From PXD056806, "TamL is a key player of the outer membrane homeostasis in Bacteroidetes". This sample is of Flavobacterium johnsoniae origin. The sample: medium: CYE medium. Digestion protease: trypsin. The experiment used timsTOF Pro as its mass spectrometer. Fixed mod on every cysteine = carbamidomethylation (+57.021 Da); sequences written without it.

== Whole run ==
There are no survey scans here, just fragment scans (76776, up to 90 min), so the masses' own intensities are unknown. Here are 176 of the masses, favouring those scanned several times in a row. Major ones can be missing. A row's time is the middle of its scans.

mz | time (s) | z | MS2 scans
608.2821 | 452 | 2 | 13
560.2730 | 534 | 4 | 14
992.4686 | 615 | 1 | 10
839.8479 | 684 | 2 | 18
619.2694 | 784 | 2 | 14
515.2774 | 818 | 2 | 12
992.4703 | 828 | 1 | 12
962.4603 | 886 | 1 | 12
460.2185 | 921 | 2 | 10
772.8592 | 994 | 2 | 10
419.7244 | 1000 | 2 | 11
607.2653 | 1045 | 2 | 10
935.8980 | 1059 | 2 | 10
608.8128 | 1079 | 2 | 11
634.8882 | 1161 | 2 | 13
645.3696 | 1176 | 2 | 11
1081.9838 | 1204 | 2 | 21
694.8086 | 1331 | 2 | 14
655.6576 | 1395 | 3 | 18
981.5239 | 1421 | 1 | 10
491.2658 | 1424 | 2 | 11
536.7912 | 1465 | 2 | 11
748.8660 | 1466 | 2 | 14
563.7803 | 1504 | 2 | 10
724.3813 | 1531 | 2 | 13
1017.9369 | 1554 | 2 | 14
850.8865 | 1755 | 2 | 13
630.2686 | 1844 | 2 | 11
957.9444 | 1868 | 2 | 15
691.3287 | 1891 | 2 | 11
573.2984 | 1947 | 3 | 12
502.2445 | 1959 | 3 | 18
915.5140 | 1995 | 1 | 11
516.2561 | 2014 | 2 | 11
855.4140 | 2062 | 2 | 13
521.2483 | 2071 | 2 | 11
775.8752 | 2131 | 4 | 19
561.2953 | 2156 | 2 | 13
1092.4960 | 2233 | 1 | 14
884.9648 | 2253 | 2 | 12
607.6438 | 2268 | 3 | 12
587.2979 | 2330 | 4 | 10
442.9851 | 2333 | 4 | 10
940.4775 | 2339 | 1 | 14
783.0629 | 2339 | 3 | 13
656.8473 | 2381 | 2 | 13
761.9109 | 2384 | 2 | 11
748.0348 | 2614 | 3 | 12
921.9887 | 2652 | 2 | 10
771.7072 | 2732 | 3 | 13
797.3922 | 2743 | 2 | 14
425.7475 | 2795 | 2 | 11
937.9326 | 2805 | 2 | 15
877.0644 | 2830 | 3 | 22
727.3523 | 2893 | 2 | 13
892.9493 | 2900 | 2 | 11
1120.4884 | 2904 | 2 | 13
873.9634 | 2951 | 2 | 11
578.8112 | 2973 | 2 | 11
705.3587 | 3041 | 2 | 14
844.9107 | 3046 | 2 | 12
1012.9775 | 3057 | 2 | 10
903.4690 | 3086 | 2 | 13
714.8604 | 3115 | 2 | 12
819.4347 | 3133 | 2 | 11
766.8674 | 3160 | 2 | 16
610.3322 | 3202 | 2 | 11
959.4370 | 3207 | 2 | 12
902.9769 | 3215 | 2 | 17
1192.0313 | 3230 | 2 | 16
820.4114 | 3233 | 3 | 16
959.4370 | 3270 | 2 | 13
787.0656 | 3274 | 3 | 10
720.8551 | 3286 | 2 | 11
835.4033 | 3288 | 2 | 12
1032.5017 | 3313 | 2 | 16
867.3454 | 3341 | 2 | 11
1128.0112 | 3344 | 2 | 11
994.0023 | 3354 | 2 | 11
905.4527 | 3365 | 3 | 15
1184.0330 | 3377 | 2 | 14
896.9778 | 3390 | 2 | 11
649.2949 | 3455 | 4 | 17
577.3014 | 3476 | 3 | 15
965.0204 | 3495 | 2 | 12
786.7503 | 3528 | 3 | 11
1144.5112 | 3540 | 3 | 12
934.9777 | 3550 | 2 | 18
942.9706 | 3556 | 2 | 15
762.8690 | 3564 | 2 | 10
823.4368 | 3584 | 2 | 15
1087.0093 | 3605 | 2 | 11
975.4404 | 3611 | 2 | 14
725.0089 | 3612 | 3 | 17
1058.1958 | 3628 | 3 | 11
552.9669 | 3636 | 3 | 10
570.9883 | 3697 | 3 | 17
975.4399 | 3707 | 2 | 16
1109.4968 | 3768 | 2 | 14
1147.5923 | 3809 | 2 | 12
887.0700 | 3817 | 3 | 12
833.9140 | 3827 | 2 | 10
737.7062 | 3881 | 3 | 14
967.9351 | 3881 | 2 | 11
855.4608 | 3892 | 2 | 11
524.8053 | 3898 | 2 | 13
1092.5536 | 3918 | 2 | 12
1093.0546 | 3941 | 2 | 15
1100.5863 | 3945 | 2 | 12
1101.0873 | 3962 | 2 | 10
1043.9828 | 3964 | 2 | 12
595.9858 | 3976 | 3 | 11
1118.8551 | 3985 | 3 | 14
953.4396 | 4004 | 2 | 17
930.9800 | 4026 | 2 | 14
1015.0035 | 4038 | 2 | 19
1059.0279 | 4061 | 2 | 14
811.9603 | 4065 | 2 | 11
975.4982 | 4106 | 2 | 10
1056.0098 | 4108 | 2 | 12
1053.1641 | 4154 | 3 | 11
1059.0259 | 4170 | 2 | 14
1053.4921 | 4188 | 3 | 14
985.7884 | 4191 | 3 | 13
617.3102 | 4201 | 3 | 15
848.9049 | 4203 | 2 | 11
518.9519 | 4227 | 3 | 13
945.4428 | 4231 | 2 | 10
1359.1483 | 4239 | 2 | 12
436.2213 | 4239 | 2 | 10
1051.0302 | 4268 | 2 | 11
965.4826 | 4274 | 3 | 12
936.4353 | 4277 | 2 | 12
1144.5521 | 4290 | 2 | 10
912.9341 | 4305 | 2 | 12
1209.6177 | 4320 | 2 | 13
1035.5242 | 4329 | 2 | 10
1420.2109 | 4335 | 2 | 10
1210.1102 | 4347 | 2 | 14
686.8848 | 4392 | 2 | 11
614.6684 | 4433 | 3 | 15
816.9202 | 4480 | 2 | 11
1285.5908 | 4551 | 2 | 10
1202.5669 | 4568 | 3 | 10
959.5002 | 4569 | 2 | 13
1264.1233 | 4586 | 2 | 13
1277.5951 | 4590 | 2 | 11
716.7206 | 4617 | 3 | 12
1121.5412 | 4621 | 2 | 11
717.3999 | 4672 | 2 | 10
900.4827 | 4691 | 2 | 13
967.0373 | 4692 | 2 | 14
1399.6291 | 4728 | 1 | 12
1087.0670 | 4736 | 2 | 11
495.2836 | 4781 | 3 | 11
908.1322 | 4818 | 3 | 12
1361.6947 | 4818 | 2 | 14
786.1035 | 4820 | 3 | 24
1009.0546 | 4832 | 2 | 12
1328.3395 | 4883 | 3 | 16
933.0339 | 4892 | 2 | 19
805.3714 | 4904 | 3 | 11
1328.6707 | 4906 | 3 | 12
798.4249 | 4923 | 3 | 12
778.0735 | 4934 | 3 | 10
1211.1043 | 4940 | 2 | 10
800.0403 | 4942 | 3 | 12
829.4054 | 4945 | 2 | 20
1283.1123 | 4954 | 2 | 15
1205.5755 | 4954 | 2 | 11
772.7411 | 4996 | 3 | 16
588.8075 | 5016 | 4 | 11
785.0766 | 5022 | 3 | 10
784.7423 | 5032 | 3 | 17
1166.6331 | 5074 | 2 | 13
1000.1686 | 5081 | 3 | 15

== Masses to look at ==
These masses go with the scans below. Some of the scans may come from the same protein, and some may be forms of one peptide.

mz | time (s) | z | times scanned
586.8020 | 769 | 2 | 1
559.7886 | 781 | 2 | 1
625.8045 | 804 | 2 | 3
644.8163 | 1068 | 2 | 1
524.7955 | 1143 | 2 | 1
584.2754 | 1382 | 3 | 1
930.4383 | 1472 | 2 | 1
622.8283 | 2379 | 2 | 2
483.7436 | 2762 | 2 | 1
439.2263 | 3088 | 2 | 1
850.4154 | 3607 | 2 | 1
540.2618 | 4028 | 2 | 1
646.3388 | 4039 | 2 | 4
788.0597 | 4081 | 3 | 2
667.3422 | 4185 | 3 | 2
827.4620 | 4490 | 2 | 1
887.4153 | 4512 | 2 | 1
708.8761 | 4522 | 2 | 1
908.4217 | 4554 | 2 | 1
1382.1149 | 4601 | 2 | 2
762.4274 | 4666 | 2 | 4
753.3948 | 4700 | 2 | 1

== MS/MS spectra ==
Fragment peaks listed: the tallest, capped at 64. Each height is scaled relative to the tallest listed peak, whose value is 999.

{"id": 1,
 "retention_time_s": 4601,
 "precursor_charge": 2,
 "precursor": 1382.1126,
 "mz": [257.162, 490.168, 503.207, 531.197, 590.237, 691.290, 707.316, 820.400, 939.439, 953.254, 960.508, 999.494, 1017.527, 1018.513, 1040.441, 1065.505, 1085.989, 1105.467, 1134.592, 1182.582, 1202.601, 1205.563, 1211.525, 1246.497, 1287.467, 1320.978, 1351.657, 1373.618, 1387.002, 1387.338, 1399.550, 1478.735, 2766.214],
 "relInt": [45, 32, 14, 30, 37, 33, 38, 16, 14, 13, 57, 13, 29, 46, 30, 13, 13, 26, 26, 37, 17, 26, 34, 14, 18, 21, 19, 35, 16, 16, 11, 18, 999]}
Annotated peaks: {"y2-H2O": 257.16, "b5": 503.21, "b6": 590.24, "b7": 691.29, "y5": 707.32, "y6": 820.40, "y8-NH3": 999.49, "y10": 1202.60, "y12": 1478.74}
Suggested sequence: GSETQSTSNYDDLYADPVLWMDQK [high]
From: Uncharacterized lipoprotein YddW, UPF0748 family (SAMN05444388_106142, A0A1M5Q0T9)

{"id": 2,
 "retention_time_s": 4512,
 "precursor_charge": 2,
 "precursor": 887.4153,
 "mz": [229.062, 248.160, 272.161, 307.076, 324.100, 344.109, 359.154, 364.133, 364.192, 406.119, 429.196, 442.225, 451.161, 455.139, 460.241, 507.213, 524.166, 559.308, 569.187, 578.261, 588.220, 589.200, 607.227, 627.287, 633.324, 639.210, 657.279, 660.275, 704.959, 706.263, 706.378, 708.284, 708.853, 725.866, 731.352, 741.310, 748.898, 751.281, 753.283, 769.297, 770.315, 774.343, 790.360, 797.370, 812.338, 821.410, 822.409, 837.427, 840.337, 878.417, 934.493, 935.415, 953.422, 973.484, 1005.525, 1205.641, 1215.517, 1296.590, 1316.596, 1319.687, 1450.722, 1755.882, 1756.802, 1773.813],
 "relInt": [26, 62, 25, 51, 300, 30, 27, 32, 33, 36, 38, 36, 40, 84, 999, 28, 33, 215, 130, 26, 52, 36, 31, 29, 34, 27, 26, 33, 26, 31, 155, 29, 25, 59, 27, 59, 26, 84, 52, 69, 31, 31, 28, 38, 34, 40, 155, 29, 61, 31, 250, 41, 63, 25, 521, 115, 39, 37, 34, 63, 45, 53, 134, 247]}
Annotated peaks: {"y2": 248.16, "int(SIA)": 272.16, "b2": 324.10, "int(CMN)": 406.12, "y4-H2O": 442.23, "b3": 455.14, "y4": 460.24, "y5": 559.31, "b4": 569.19, "y6": 706.38, "y13 2+": 725.87, "a6": 741.31, "b6": 769.30, "y14-NH3 2+": 797.37, "a7": 812.34, "y7": 821.41, "b7": 840.34, "p-H2O 2+": 878.42, "y8": 934.49, "b8-H2O": 935.42, "b8": 953.42, "y9": 1005.53, "y11": 1205.64, "b10": 1215.52, "b11-H2O": 1296.59, "y12": 1319.69, "y13": 1450.72, "p": 1773.81}
Suggested sequence: YCMNSIALDFVPDTK [very high]
From: peptide-methionine (R)-S-oxide reductase (SAMN05444388_103255, A0A1M5KXT2)

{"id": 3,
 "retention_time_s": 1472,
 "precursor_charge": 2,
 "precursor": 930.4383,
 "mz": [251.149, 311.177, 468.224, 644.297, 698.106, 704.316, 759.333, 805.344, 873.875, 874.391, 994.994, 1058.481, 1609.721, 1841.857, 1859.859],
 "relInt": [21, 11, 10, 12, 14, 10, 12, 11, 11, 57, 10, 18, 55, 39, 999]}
Annotated peaks: {"b2": 251.15, "y5": 644.30, "y6": 759.33, "y15 2+": 873.88, "y9": 1058.48, "y14": 1609.72, "p": 1859.86}
Suggested sequence: LHHGEEVAEVDGNYYK [high]
From: ATP synthase subunit a (atpB, A5FL30)

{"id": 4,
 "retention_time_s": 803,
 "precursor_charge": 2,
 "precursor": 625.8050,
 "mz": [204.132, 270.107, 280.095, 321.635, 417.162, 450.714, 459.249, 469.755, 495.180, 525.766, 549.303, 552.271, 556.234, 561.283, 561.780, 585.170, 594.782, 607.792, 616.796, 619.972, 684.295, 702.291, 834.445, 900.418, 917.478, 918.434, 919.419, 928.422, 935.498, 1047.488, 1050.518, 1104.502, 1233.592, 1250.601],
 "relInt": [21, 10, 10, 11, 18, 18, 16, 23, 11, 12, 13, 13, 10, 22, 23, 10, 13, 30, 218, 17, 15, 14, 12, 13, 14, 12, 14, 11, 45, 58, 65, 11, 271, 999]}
Annotated peaks: {"y2": 204.13, "b4": 417.16, "y8-H2O 2+": 459.25, "y9 2+": 525.77, "y5": 549.30, "y10-H2O 2+": 552.27, "y10 2+": 561.28, "y10 2+ isotope": 561.78, "p-H2O 2+": 616.80, "b6-H2O": 684.30, "y7": 834.45, "y8-H2O": 917.48, "b8-H2O": 928.42, "y8": 935.50, "b9": 1047.49, "y9": 1050.52, "b10": 1104.50, "p": 1250.60}
Suggested sequence: EADTERPFTGK [very high]
From: peptide-methionine (R)-S-oxide reductase (SAMN05444388_103255, A0A1M5KXT2)

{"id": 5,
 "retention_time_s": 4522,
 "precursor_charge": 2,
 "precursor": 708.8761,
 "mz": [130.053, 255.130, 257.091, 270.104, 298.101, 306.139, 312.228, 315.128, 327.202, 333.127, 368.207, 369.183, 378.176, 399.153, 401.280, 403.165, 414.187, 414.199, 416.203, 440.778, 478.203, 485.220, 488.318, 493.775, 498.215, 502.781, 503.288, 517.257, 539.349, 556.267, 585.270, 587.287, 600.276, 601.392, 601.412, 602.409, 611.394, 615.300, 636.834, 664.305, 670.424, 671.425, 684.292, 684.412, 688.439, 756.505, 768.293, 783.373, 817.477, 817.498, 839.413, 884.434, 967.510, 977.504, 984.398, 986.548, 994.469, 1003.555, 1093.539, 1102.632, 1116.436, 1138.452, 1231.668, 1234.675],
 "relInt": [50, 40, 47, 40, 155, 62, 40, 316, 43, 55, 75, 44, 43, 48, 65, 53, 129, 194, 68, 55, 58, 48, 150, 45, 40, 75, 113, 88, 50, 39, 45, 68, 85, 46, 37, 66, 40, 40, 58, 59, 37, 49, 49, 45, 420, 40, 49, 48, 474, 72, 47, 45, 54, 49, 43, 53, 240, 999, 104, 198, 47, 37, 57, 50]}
Annotated peaks: {"b3-NH3": 298.10, "b3": 315.13, "b4": 414.20, "y4": 488.32, "y8-NH3 2+": 493.78, "b5": 600.28, "y6-H2O": 670.42, "y6": 688.44, "y7": 817.48, "y8": 1003.56, "y9": 1102.63, "y10": 1231.67}
Suggested sequence: NAEVWESLSIIR [very high]
From: NADH-quinone oxidoreductase subunit D (nuoD, A5FKI7)

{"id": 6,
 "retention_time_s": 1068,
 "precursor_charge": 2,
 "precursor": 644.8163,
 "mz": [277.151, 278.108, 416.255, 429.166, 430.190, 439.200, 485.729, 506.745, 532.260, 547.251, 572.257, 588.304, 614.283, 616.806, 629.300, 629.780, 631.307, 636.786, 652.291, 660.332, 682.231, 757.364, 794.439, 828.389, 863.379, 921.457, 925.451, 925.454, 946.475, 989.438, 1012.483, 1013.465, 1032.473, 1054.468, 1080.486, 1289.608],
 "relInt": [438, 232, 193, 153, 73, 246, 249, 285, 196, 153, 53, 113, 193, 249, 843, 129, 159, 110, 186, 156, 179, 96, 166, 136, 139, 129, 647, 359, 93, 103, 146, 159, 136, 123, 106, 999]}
Annotated peaks: {"b2": 277.15, "y9 2+": 506.75, "y5": 629.30, "b6": 660.33, "y6": 757.36, "y7": 828.39, "y8": 925.45, "y9": 1012.48}
Suggested sequence: IYSPAQPNENR [very high]
From: Uncharacterized lipoprotein YddW, UPF0748 family (SAMN05444388_106142, A0A1M5Q0T9)

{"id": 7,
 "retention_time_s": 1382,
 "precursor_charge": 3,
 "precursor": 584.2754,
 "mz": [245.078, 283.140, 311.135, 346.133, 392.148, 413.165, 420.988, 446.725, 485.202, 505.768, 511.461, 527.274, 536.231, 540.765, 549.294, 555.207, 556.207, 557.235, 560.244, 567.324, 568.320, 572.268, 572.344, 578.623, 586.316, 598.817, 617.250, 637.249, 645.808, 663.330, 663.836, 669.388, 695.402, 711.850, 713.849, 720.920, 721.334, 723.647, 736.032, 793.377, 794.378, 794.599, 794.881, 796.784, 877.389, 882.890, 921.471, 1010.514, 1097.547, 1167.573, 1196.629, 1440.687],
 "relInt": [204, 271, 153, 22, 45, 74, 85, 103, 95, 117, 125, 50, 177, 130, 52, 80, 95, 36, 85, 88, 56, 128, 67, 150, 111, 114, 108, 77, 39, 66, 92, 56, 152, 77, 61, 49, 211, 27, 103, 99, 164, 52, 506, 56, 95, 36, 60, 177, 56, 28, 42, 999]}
Annotated peaks: {"int(DE)": 245.08, "a2": 283.14, "b2": 311.14, "int(FDE)": 392.15, "y8 2+": 505.77, "y9-NH3 2+": 540.77, "y4-H2O": 549.29, "b4": 555.21, "y4": 567.32, "y10 2+": 598.82, "y11 2+": 663.33, "y11 2+ isotope": 663.84, "y5": 695.40, "y12-H2O 2+": 711.85, "y13 2+": 794.38, "y8": 1010.51, "y9": 1097.55, "y10": 1196.63, "y12": 1440.69}
Suggested sequence: YFDEVSGEEKYKEK [very high]
From: Tetratricopeptide TPR_2 repeat protein (Fjoh_2246, A5FHQ3)

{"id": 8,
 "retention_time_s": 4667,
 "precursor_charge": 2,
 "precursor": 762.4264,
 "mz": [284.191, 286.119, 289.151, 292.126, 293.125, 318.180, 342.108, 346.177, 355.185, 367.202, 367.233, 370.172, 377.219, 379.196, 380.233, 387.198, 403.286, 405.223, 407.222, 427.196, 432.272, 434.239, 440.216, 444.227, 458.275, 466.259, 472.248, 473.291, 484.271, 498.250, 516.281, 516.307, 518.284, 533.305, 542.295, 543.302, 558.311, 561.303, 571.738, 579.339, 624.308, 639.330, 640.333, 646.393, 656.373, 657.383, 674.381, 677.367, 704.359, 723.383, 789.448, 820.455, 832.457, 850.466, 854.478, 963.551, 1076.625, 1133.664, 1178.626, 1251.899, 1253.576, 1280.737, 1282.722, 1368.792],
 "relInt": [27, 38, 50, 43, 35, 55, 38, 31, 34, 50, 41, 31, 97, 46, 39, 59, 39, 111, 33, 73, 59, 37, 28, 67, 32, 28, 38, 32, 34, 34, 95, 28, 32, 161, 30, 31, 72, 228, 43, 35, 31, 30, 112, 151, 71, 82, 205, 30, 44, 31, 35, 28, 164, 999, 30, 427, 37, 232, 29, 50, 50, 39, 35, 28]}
Annotated peaks: none
Suggested sequence: no confident match

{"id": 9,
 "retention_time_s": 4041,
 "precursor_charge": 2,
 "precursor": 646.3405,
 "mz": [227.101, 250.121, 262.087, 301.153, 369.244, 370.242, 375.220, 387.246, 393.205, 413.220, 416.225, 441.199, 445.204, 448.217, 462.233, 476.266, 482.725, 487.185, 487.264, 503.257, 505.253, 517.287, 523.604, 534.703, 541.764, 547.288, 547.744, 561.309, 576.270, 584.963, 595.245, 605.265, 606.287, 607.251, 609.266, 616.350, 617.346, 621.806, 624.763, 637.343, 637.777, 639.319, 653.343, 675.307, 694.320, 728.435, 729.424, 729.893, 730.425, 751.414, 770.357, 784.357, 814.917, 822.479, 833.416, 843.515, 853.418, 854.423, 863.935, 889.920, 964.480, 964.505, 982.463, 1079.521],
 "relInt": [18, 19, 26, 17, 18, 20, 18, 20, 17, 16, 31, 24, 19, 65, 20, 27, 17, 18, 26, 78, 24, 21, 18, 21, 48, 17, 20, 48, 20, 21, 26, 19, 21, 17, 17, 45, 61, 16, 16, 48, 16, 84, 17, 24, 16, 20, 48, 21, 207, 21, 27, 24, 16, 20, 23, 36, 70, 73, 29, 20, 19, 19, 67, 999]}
Annotated peaks: {"int(PE)": 227.10, "int(PEDV)": 441.20, "y4": 476.27, "y8-H2O 2+": 482.73, "p-H2O 2+": 637.34, "y5": 639.32, "b6": 653.34, "y7": 853.42, "y7 isotope": 854.42, "y8": 982.46, "y9": 1079.52}
Suggested sequence: VLPEDVYAVMR [very high]
From: peptide-methionine (R)-S-oxide reductase (SAMN05444388_103255, A0A1M5KXT2)
Looks chimeric with: GIYNIIISPGSR, 2+, precursor 645.36. Ions: y4 416.23, b4 448.22, y5 503.26, y7 729.42

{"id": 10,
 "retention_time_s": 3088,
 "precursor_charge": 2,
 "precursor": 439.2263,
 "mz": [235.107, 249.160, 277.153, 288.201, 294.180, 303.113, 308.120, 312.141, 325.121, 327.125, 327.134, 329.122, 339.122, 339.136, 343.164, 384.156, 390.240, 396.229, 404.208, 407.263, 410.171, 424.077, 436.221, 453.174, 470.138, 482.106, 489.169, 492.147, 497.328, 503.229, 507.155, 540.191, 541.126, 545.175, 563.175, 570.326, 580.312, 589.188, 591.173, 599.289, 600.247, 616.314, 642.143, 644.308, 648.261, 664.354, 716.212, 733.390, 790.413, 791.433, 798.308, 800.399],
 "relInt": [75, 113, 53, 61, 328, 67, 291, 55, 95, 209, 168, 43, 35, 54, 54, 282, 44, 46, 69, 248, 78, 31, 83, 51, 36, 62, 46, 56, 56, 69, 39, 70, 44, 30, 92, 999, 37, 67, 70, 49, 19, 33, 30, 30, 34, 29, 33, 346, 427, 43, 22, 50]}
Annotated peaks: {"y2-NH3": 277.15, "y2": 294.18, "b3": 308.12, "int(YY)": 327.13, "int(GYY)": 384.16, "y3-NH3": 390.24, "y3": 407.26, "b4-H2O": 453.17, "y4": 570.33, "y5": 733.39, "y6": 790.41}
Suggested sequence: SGYYLFK [very high]
From: Membrane-associated protein (SAMN05444388_101489, A0A1M5GND9)

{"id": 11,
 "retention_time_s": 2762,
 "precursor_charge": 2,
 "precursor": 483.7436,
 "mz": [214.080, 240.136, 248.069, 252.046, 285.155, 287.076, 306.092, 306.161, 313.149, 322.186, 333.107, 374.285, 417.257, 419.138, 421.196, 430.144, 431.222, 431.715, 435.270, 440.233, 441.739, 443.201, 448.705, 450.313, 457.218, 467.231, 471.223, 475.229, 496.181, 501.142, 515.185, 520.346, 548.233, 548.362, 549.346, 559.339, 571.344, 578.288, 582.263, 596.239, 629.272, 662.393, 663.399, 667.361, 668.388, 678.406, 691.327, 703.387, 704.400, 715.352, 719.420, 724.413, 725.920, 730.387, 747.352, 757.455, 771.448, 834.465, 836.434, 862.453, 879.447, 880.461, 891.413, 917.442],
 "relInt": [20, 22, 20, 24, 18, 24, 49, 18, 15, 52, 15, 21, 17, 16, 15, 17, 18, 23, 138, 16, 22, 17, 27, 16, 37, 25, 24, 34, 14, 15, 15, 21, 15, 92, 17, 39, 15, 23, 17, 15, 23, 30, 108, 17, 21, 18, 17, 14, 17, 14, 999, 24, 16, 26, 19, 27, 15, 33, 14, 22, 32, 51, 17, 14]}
Annotated peaks: {"b2": 248.07, "int(GNL)": 285.16, "b3-H2O": 287.08, "y2": 322.19, "y3-H2O": 417.26, "b4": 419.14, "y7-NH3 2+": 431.72, "y3": 435.27, "y7 2+": 440.23, "p-NH3 2+": 475.23, "b5-NH3": 515.19, "y4": 548.36, "y5": 662.39, "y6": 719.42, "y7": 879.45}
Suggested sequence: SCGNLLFR [very high]
From: peptide-methionine (R)-S-oxide reductase (SAMN05444388_103255, A0A1M5KXT2)

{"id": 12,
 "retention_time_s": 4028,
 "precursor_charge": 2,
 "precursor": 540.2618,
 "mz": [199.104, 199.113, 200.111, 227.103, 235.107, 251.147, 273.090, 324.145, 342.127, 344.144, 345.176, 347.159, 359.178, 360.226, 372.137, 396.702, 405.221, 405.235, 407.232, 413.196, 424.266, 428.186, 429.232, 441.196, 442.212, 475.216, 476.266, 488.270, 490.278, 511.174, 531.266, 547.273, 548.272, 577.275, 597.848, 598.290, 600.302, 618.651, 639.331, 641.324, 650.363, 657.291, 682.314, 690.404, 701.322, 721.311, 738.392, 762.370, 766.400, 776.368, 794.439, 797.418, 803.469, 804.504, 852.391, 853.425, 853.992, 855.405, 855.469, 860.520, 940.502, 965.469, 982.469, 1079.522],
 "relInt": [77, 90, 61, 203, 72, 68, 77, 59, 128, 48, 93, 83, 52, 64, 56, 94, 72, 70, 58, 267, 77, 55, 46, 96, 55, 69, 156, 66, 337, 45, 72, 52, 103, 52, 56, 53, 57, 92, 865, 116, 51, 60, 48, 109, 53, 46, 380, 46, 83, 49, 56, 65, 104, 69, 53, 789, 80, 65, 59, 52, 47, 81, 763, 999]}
Compared with scan 9, this peptide measures about 212.16 Da lighter. Recurring here: that scan's y4, y5, y7 and y8. Shifted by that mass: that scan's b6 to 441.20 (b4 here).
Annotated peaks: {"a2": 199.10, "b2": 227.10, "int(YA)": 235.11, "b3": 342.13, "int(EDV)": 344.14, "y3": 405.22, "b4": 441.20, "y4": 476.27, "p-H2O 2+": 531.27, "y5": 639.33, "b6-H2O": 657.29, "y6": 738.39, "y7": 853.43, "y8": 982.47, "p": 1079.52}
Suggested sequence: PEDVYAVMR [very high]
From: peptide-methionine (R)-S-oxide reductase (SAMN05444388_103255, A0A1M5KXT2)

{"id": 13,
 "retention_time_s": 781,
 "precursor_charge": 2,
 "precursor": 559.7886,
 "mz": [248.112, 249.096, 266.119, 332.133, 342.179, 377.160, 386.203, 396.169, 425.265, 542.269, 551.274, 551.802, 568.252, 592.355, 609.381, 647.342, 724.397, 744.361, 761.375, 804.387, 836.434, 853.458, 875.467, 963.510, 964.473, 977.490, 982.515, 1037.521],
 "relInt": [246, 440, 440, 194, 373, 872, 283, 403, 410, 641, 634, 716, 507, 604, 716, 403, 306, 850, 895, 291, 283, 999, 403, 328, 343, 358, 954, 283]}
Annotated peaks: {"b2-H2O": 248.11, "b2-NH3": 249.10, "b3-H2O": 377.16, "y3": 425.27, "p-NH3 2+": 551.27, "y5-NH3": 592.36, "y5": 609.38, "y6": 724.40, "y7-NH3": 836.43, "y7": 853.46, "y8-H2O": 963.51, "y8-NH3": 964.47}
Suggested sequence: HQEDLAHIR [very high]
From: Uncharacterized protein (SAMN05444388_103224, A0A1M5KUZ5)

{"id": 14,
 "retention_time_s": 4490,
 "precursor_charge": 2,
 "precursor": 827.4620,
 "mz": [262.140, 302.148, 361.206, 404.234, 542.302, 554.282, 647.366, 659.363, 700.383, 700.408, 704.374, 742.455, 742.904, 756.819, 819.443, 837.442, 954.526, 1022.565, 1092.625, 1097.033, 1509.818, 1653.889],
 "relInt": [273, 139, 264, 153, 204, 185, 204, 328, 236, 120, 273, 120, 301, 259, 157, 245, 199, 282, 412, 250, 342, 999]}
Annotated peaks: {"y2": 262.14, "b3": 302.15, "y3": 361.21, "int(PEIVD)": 554.28, "b12 2+": 647.37, "y6": 700.38, "b7": 704.37, "y7-H2O": 819.44, "y7": 837.44, "b9": 954.53, "y10": 1092.63, "p": 1653.89}
Suggested sequence: VAMLFAALHPEIVDK [high]
From: Pimeloyl-ACP methyl ester carboxylesterase (SAMN05444388_101213, A0A1M5G1D8)

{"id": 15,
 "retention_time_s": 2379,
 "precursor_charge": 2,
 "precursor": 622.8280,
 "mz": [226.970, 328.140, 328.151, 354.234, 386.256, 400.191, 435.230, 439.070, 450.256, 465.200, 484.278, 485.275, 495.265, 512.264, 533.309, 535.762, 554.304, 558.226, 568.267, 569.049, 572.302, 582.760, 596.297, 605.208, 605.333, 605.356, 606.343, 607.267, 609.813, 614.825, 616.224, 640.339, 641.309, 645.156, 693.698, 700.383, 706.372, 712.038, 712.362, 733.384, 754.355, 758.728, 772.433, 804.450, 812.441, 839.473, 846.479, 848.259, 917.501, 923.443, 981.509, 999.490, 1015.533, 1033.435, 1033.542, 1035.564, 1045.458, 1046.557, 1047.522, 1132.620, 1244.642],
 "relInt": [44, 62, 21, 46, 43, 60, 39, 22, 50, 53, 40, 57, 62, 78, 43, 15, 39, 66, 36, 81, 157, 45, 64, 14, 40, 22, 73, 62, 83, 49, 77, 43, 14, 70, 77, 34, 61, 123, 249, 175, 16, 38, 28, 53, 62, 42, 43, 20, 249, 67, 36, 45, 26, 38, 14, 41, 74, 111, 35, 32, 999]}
Annotated peaks: {"b3": 328.15, "y9-H2O 2+": 450.26, "a5": 484.28, "b5": 512.26, "y5": 533.31, "y11 2+": 572.30, "b6": 641.31, "b7": 712.36, "y7": 733.38, "y8": 846.48, "y9": 917.50, "b10": 999.49, "y10": 1046.56, "p": 1244.64}
Suggested sequence: TPEALEAVSTAR [very high]
From: Tetratricopeptide TPR_2 repeat protein (Fjoh_2246, A5FHQ3)

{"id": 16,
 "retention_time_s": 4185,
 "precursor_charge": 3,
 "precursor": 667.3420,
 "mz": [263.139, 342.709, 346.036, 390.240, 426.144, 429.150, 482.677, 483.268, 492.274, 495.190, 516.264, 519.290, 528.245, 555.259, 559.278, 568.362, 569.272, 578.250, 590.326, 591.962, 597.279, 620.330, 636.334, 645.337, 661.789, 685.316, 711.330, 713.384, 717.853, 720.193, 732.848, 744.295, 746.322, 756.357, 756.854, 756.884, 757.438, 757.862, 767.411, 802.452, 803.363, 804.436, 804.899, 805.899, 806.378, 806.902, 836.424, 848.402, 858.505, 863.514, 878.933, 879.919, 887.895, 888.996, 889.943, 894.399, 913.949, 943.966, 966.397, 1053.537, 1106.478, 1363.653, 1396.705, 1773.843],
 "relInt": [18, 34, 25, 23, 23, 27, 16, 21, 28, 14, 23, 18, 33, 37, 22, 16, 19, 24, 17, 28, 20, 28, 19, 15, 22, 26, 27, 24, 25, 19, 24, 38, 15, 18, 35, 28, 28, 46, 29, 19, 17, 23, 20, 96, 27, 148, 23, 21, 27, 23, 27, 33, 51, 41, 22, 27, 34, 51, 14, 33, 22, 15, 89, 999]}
Annotated peaks: {"int(YV)": 263.14, "b3": 390.24, "y4": 519.29, "y5": 590.33, "b13-NH3 2+": 732.85, "y13 2+": 756.36, "y14 2+": 805.90, "y16 2+": 943.97, "y12": 1396.71, "y15": 1773.84}
Suggested sequence: LIYVDSGRVDEYASWVK [high]
From: Tetratricopeptide TPR_2 repeat protein (Fjoh_2246, A5FHQ3)

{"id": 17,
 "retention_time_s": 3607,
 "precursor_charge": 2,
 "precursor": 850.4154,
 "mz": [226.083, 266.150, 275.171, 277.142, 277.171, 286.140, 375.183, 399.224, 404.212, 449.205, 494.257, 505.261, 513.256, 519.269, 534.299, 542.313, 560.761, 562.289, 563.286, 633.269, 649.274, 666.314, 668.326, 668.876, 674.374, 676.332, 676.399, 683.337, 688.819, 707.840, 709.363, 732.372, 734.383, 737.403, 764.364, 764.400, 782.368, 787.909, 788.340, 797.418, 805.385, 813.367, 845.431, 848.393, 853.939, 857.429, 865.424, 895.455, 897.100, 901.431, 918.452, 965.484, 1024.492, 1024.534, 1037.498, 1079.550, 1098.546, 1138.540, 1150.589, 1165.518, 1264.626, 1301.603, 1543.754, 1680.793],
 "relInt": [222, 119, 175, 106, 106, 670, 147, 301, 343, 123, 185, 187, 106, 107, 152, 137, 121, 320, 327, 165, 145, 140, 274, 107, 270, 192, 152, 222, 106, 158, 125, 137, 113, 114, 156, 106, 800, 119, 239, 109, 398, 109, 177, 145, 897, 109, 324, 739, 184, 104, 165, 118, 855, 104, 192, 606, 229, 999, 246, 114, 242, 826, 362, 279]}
Annotated peaks: {"y3": 275.17, "b3": 286.14, "b4": 399.22, "y4": 404.21, "y5": 505.26, "y10-H2O 2+": 560.76, "b5": 562.29, "y6": 668.33, "b6": 676.33, "y12 2+": 707.84, "y7-H2O": 764.36, "y7": 782.37, "b7-NH3": 788.34, "b7": 805.39, "y8": 895.46, "b8-NH3": 901.43, "b8": 918.45, "y9": 1024.49, "y10": 1138.54, "y11": 1301.60}
Suggested sequence: GVELYNELNYTEAGK [very high]
From: Tetratricopeptide TPR_2 repeat protein (Fjoh_2246, A5FHQ3)

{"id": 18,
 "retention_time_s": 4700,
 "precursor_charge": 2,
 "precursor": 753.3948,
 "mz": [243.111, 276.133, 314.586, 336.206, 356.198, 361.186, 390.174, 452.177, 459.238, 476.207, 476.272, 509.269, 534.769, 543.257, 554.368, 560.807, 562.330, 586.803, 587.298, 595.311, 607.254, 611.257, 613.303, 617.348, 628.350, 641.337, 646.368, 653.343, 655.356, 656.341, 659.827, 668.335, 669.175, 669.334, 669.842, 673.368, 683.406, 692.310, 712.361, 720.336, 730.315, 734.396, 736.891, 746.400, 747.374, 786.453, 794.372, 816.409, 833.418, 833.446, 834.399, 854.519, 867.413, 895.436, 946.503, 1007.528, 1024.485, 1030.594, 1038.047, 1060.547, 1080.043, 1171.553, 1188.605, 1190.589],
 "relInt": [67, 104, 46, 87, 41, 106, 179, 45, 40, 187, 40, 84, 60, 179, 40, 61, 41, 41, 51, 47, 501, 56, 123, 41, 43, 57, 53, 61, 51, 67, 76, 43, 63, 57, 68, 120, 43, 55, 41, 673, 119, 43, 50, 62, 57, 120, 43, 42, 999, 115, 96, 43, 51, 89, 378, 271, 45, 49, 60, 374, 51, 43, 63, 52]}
Annotated peaks: {"int(QN)": 243.11, "int(FQ)": 276.13, "y3": 361.19, "y4": 476.21, "b5-NH3": 543.26, "y5": 607.25, "b6-H2O": 655.36, "b6-NH3": 656.34, "y11-NH3 2+": 659.83, "y11 2+": 668.34, "b6": 673.37, "y6": 720.34, "b7": 786.45, "y7": 833.42, "y8": 946.50, "y9": 1060.55, "y10": 1188.61}
Suggested sequence: GIFQNILLMDGER [very high]
From: NADH-quinone oxidoreductase subunit D (nuoD, A5FKI7)

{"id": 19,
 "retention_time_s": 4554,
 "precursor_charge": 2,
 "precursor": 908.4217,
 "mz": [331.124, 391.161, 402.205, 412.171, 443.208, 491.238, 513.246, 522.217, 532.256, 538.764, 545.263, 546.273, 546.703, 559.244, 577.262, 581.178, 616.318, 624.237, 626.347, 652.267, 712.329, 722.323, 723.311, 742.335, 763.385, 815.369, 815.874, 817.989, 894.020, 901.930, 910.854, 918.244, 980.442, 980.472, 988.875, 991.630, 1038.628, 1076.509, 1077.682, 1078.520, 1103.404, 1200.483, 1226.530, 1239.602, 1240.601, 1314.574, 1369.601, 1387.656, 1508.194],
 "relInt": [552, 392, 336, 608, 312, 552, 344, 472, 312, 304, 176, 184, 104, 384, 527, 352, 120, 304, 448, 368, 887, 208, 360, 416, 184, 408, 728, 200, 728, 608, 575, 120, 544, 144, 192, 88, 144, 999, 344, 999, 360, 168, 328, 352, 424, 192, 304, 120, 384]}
Annotated peaks: {"int(GDAF)": 391.16, "y9 2+": 538.76, "b6-H2O": 559.24, "b6": 577.26, "y5": 616.32, "b7-H2O": 722.32, "y6": 763.39, "y14 2+": 815.37, "y14 2+ isotope": 815.87, "y9": 1076.51, "y11-NH3": 1369.60}
Suggested sequence: SVGDAFYPSEFAPWSR [high]
From: Uncharacterized lipoprotein YddW, UPF0748 family (SAMN05444388_106142, A0A1M5Q0T9)

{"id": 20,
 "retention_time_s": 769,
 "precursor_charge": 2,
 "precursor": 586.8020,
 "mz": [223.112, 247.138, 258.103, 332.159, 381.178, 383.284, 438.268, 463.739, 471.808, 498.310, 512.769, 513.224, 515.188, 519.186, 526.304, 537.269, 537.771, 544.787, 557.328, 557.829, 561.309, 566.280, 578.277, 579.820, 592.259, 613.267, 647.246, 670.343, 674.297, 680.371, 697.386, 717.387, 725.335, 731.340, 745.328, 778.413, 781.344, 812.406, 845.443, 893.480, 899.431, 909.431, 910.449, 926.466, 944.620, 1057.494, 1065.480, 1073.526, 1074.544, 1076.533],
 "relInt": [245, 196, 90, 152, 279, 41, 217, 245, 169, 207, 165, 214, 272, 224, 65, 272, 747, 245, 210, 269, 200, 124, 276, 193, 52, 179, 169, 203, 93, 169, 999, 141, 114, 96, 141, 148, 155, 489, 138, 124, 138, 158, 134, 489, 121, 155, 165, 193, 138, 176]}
Annotated peaks: {"y3": 438.27, "y8 2+": 463.74, "y9 2+": 537.27, "p-NH3 2+": 578.28, "y6-NH3": 680.37, "y6": 697.39, "y7": 812.41, "y8-NH3": 909.43, "y8": 926.47, "y9": 1073.53}
Suggested sequence: VFNDTASYKK [very high]
From: Uncharacterized lipoprotein YddW, UPF0748 family (SAMN05444388_106142, A0A1M5Q0T9)

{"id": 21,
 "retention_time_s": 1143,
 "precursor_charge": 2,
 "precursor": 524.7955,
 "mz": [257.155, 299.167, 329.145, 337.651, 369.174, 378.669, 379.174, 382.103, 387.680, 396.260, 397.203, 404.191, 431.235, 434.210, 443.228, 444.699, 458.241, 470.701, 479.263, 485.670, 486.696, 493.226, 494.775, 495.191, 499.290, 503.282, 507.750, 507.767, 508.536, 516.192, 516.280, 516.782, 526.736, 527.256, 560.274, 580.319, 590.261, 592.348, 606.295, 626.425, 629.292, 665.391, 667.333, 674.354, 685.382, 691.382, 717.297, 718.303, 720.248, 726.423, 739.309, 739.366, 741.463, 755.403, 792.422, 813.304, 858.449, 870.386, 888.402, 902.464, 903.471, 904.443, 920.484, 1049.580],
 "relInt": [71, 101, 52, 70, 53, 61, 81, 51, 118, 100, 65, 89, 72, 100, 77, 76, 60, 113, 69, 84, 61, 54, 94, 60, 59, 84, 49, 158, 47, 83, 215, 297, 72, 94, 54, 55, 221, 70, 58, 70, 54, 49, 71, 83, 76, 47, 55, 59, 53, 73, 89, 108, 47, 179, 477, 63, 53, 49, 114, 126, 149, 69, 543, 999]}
Annotated peaks: {"int(QEA)": 329.15, "b3-NH3": 369.17, "b8-NH3 2+": 443.23, "y4": 479.26, "p-NH3 2+": 516.28, "y5": 592.35, "b6-NH3": 667.33, "b7": 755.40, "y7": 792.42, "b8": 902.46, "y8-NH3": 903.47, "y8": 920.48}
Suggested sequence: KQEALNAFK [very high]
From: Tetratricopeptide TPR_2 repeat protein (Fjoh_2246, A5FHQ3)

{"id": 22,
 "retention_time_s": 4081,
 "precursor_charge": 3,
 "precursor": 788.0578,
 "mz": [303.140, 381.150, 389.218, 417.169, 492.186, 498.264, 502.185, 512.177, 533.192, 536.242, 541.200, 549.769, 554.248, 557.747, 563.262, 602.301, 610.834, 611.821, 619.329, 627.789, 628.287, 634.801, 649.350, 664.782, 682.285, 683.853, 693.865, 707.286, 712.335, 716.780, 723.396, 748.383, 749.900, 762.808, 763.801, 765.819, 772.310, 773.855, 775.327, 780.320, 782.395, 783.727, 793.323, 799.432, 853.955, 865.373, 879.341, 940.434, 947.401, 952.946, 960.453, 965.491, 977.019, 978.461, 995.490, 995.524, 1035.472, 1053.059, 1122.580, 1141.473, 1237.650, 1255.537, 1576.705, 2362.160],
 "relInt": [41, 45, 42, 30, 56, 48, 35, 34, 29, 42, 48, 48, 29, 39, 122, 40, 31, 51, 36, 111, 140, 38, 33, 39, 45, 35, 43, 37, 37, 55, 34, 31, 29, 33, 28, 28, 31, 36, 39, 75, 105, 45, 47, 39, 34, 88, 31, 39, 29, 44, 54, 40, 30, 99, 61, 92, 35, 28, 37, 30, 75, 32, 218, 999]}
Annotated peaks: {"y9 2+": 498.26, "b9 2+": 563.26, "y11 2+": 619.33, "b10 2+": 627.79, "b10 2+ isotope": 628.29, "y12-H2O 2+": 683.85, "b7": 865.37, "b8-H2O": 960.45, "b8": 978.46, "y9": 995.52, "y11": 1237.65, "p": 2362.16}
Suggested sequence: SEYRDDVLFELGNTYVADKK [high]
From: Tetratricopeptide TPR_2 repeat protein (Fjoh_2246, A5FHQ3)

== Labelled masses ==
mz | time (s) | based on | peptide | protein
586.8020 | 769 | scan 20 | VFNDTASYKK | Uncharacterized lipoprotein YddW, UPF0748 family (A0A1M5Q0T9)
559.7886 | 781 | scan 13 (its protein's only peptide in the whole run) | HQEDLAHIR | Uncharacterized protein (A0A1M5KUZ5) (rests on one peptide)
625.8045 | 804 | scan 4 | EADTERPFTGK | peptide-methionine (R)-S-oxide reductase (A0A1M5KXT2)
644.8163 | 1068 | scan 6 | IYSPAQPNENR | Uncharacterized lipoprotein YddW, UPF0748 family (A0A1M5Q0T9)
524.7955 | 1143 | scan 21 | KQEALNAFK | Tetratricopeptide TPR_2 repeat protein (A5FHQ3)
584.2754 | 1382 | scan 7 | YFDEVSGEEKYKEK | Tetratricopeptide TPR_2 repeat protein (A5FHQ3)
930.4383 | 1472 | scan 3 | LHHGEEVAEVDGNYYK | atpB
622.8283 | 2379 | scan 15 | TPEALEAVSTAR | Tetratricopeptide TPR_2 repeat protein (A5FHQ3)
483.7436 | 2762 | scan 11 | SCGNLLFR | peptide-methionine (R)-S-oxide reductase (A0A1M5KXT2)
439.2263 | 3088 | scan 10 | SGYYLFK | Membrane-associated protein (A0A1M5GND9)
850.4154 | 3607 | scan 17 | GVELYNELNYTEAGK | Tetratricopeptide TPR_2 repeat protein (A5FHQ3)
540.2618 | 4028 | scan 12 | PEDVYAVMR | peptide-methionine (R)-S-oxide reductase (A0A1M5KXT2)
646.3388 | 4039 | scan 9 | VLPEDVYAVMR | peptide-methionine (R)-S-oxide reductase (A0A1M5KXT2)
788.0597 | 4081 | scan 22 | SEYRDDVLFELGNTYVADKK | Tetratricopeptide TPR_2 repeat protein (A5FHQ3)
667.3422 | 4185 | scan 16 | LIYVDSGRVDEYASWVK | Tetratricopeptide TPR_2 repeat protein (A5FHQ3)
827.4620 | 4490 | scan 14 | VAMLFAALHPEIVDK | Pimeloyl-ACP methyl ester carboxylesterase (A0A1M5G1D8)
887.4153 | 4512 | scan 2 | YCMNSIALDFVPDTK | peptide-methionine (R)-S-oxide reductase (A0A1M5KXT2)
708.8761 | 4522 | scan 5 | NAEVWESLSIIR | nuoD
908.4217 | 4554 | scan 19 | SVGDAFYPSEFAPWSR | Uncharacterized lipoprotein YddW, UPF0748 family (A0A1M5Q0T9)
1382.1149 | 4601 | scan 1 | GSETQSTSNYDDLYADPVLWMDQK | Uncharacterized lipoprotein YddW, UPF0748 family (A0A1M5Q0T9)
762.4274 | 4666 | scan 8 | no label | -
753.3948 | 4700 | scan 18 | GIFQNILLMDGER | nuoD

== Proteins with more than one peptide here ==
- Scans 1, 6, 19 and 20: 4 peptides of Uncharacterized lipoprotein YddW, UPF0748 family (SAMN05444388_106142, A0A1M5Q0T9). These scans cover residues 83-98, 211-220, 272-295 and 513-523 of its 523 residues.
- Scans 2, 4, 9, 11 and 12: 5 peptides of peptide-methionine (R)-S-oxide reductase (SAMN05444388_103255, A0A1M5KXT2). These scans cover residues 66-87, 101-108 and 170-184 of its 184 residues.
- Scans 5 and 18: 2 peptides of NADH-quinone oxidoreductase subunit D (nuoD, A5FKI7). These scans cover residues 41-53 and 282-293 of its 412 residues.
- Scans 7, 15, 16, 17, 21 and 22: 6 peptides of Tetratricopeptide TPR_2 repeat protein (Fjoh_2246, A5FHQ3). These scans cover residues 196-209, 330-338, 432-446, 607-626 and 681-709 of its 1004 residues.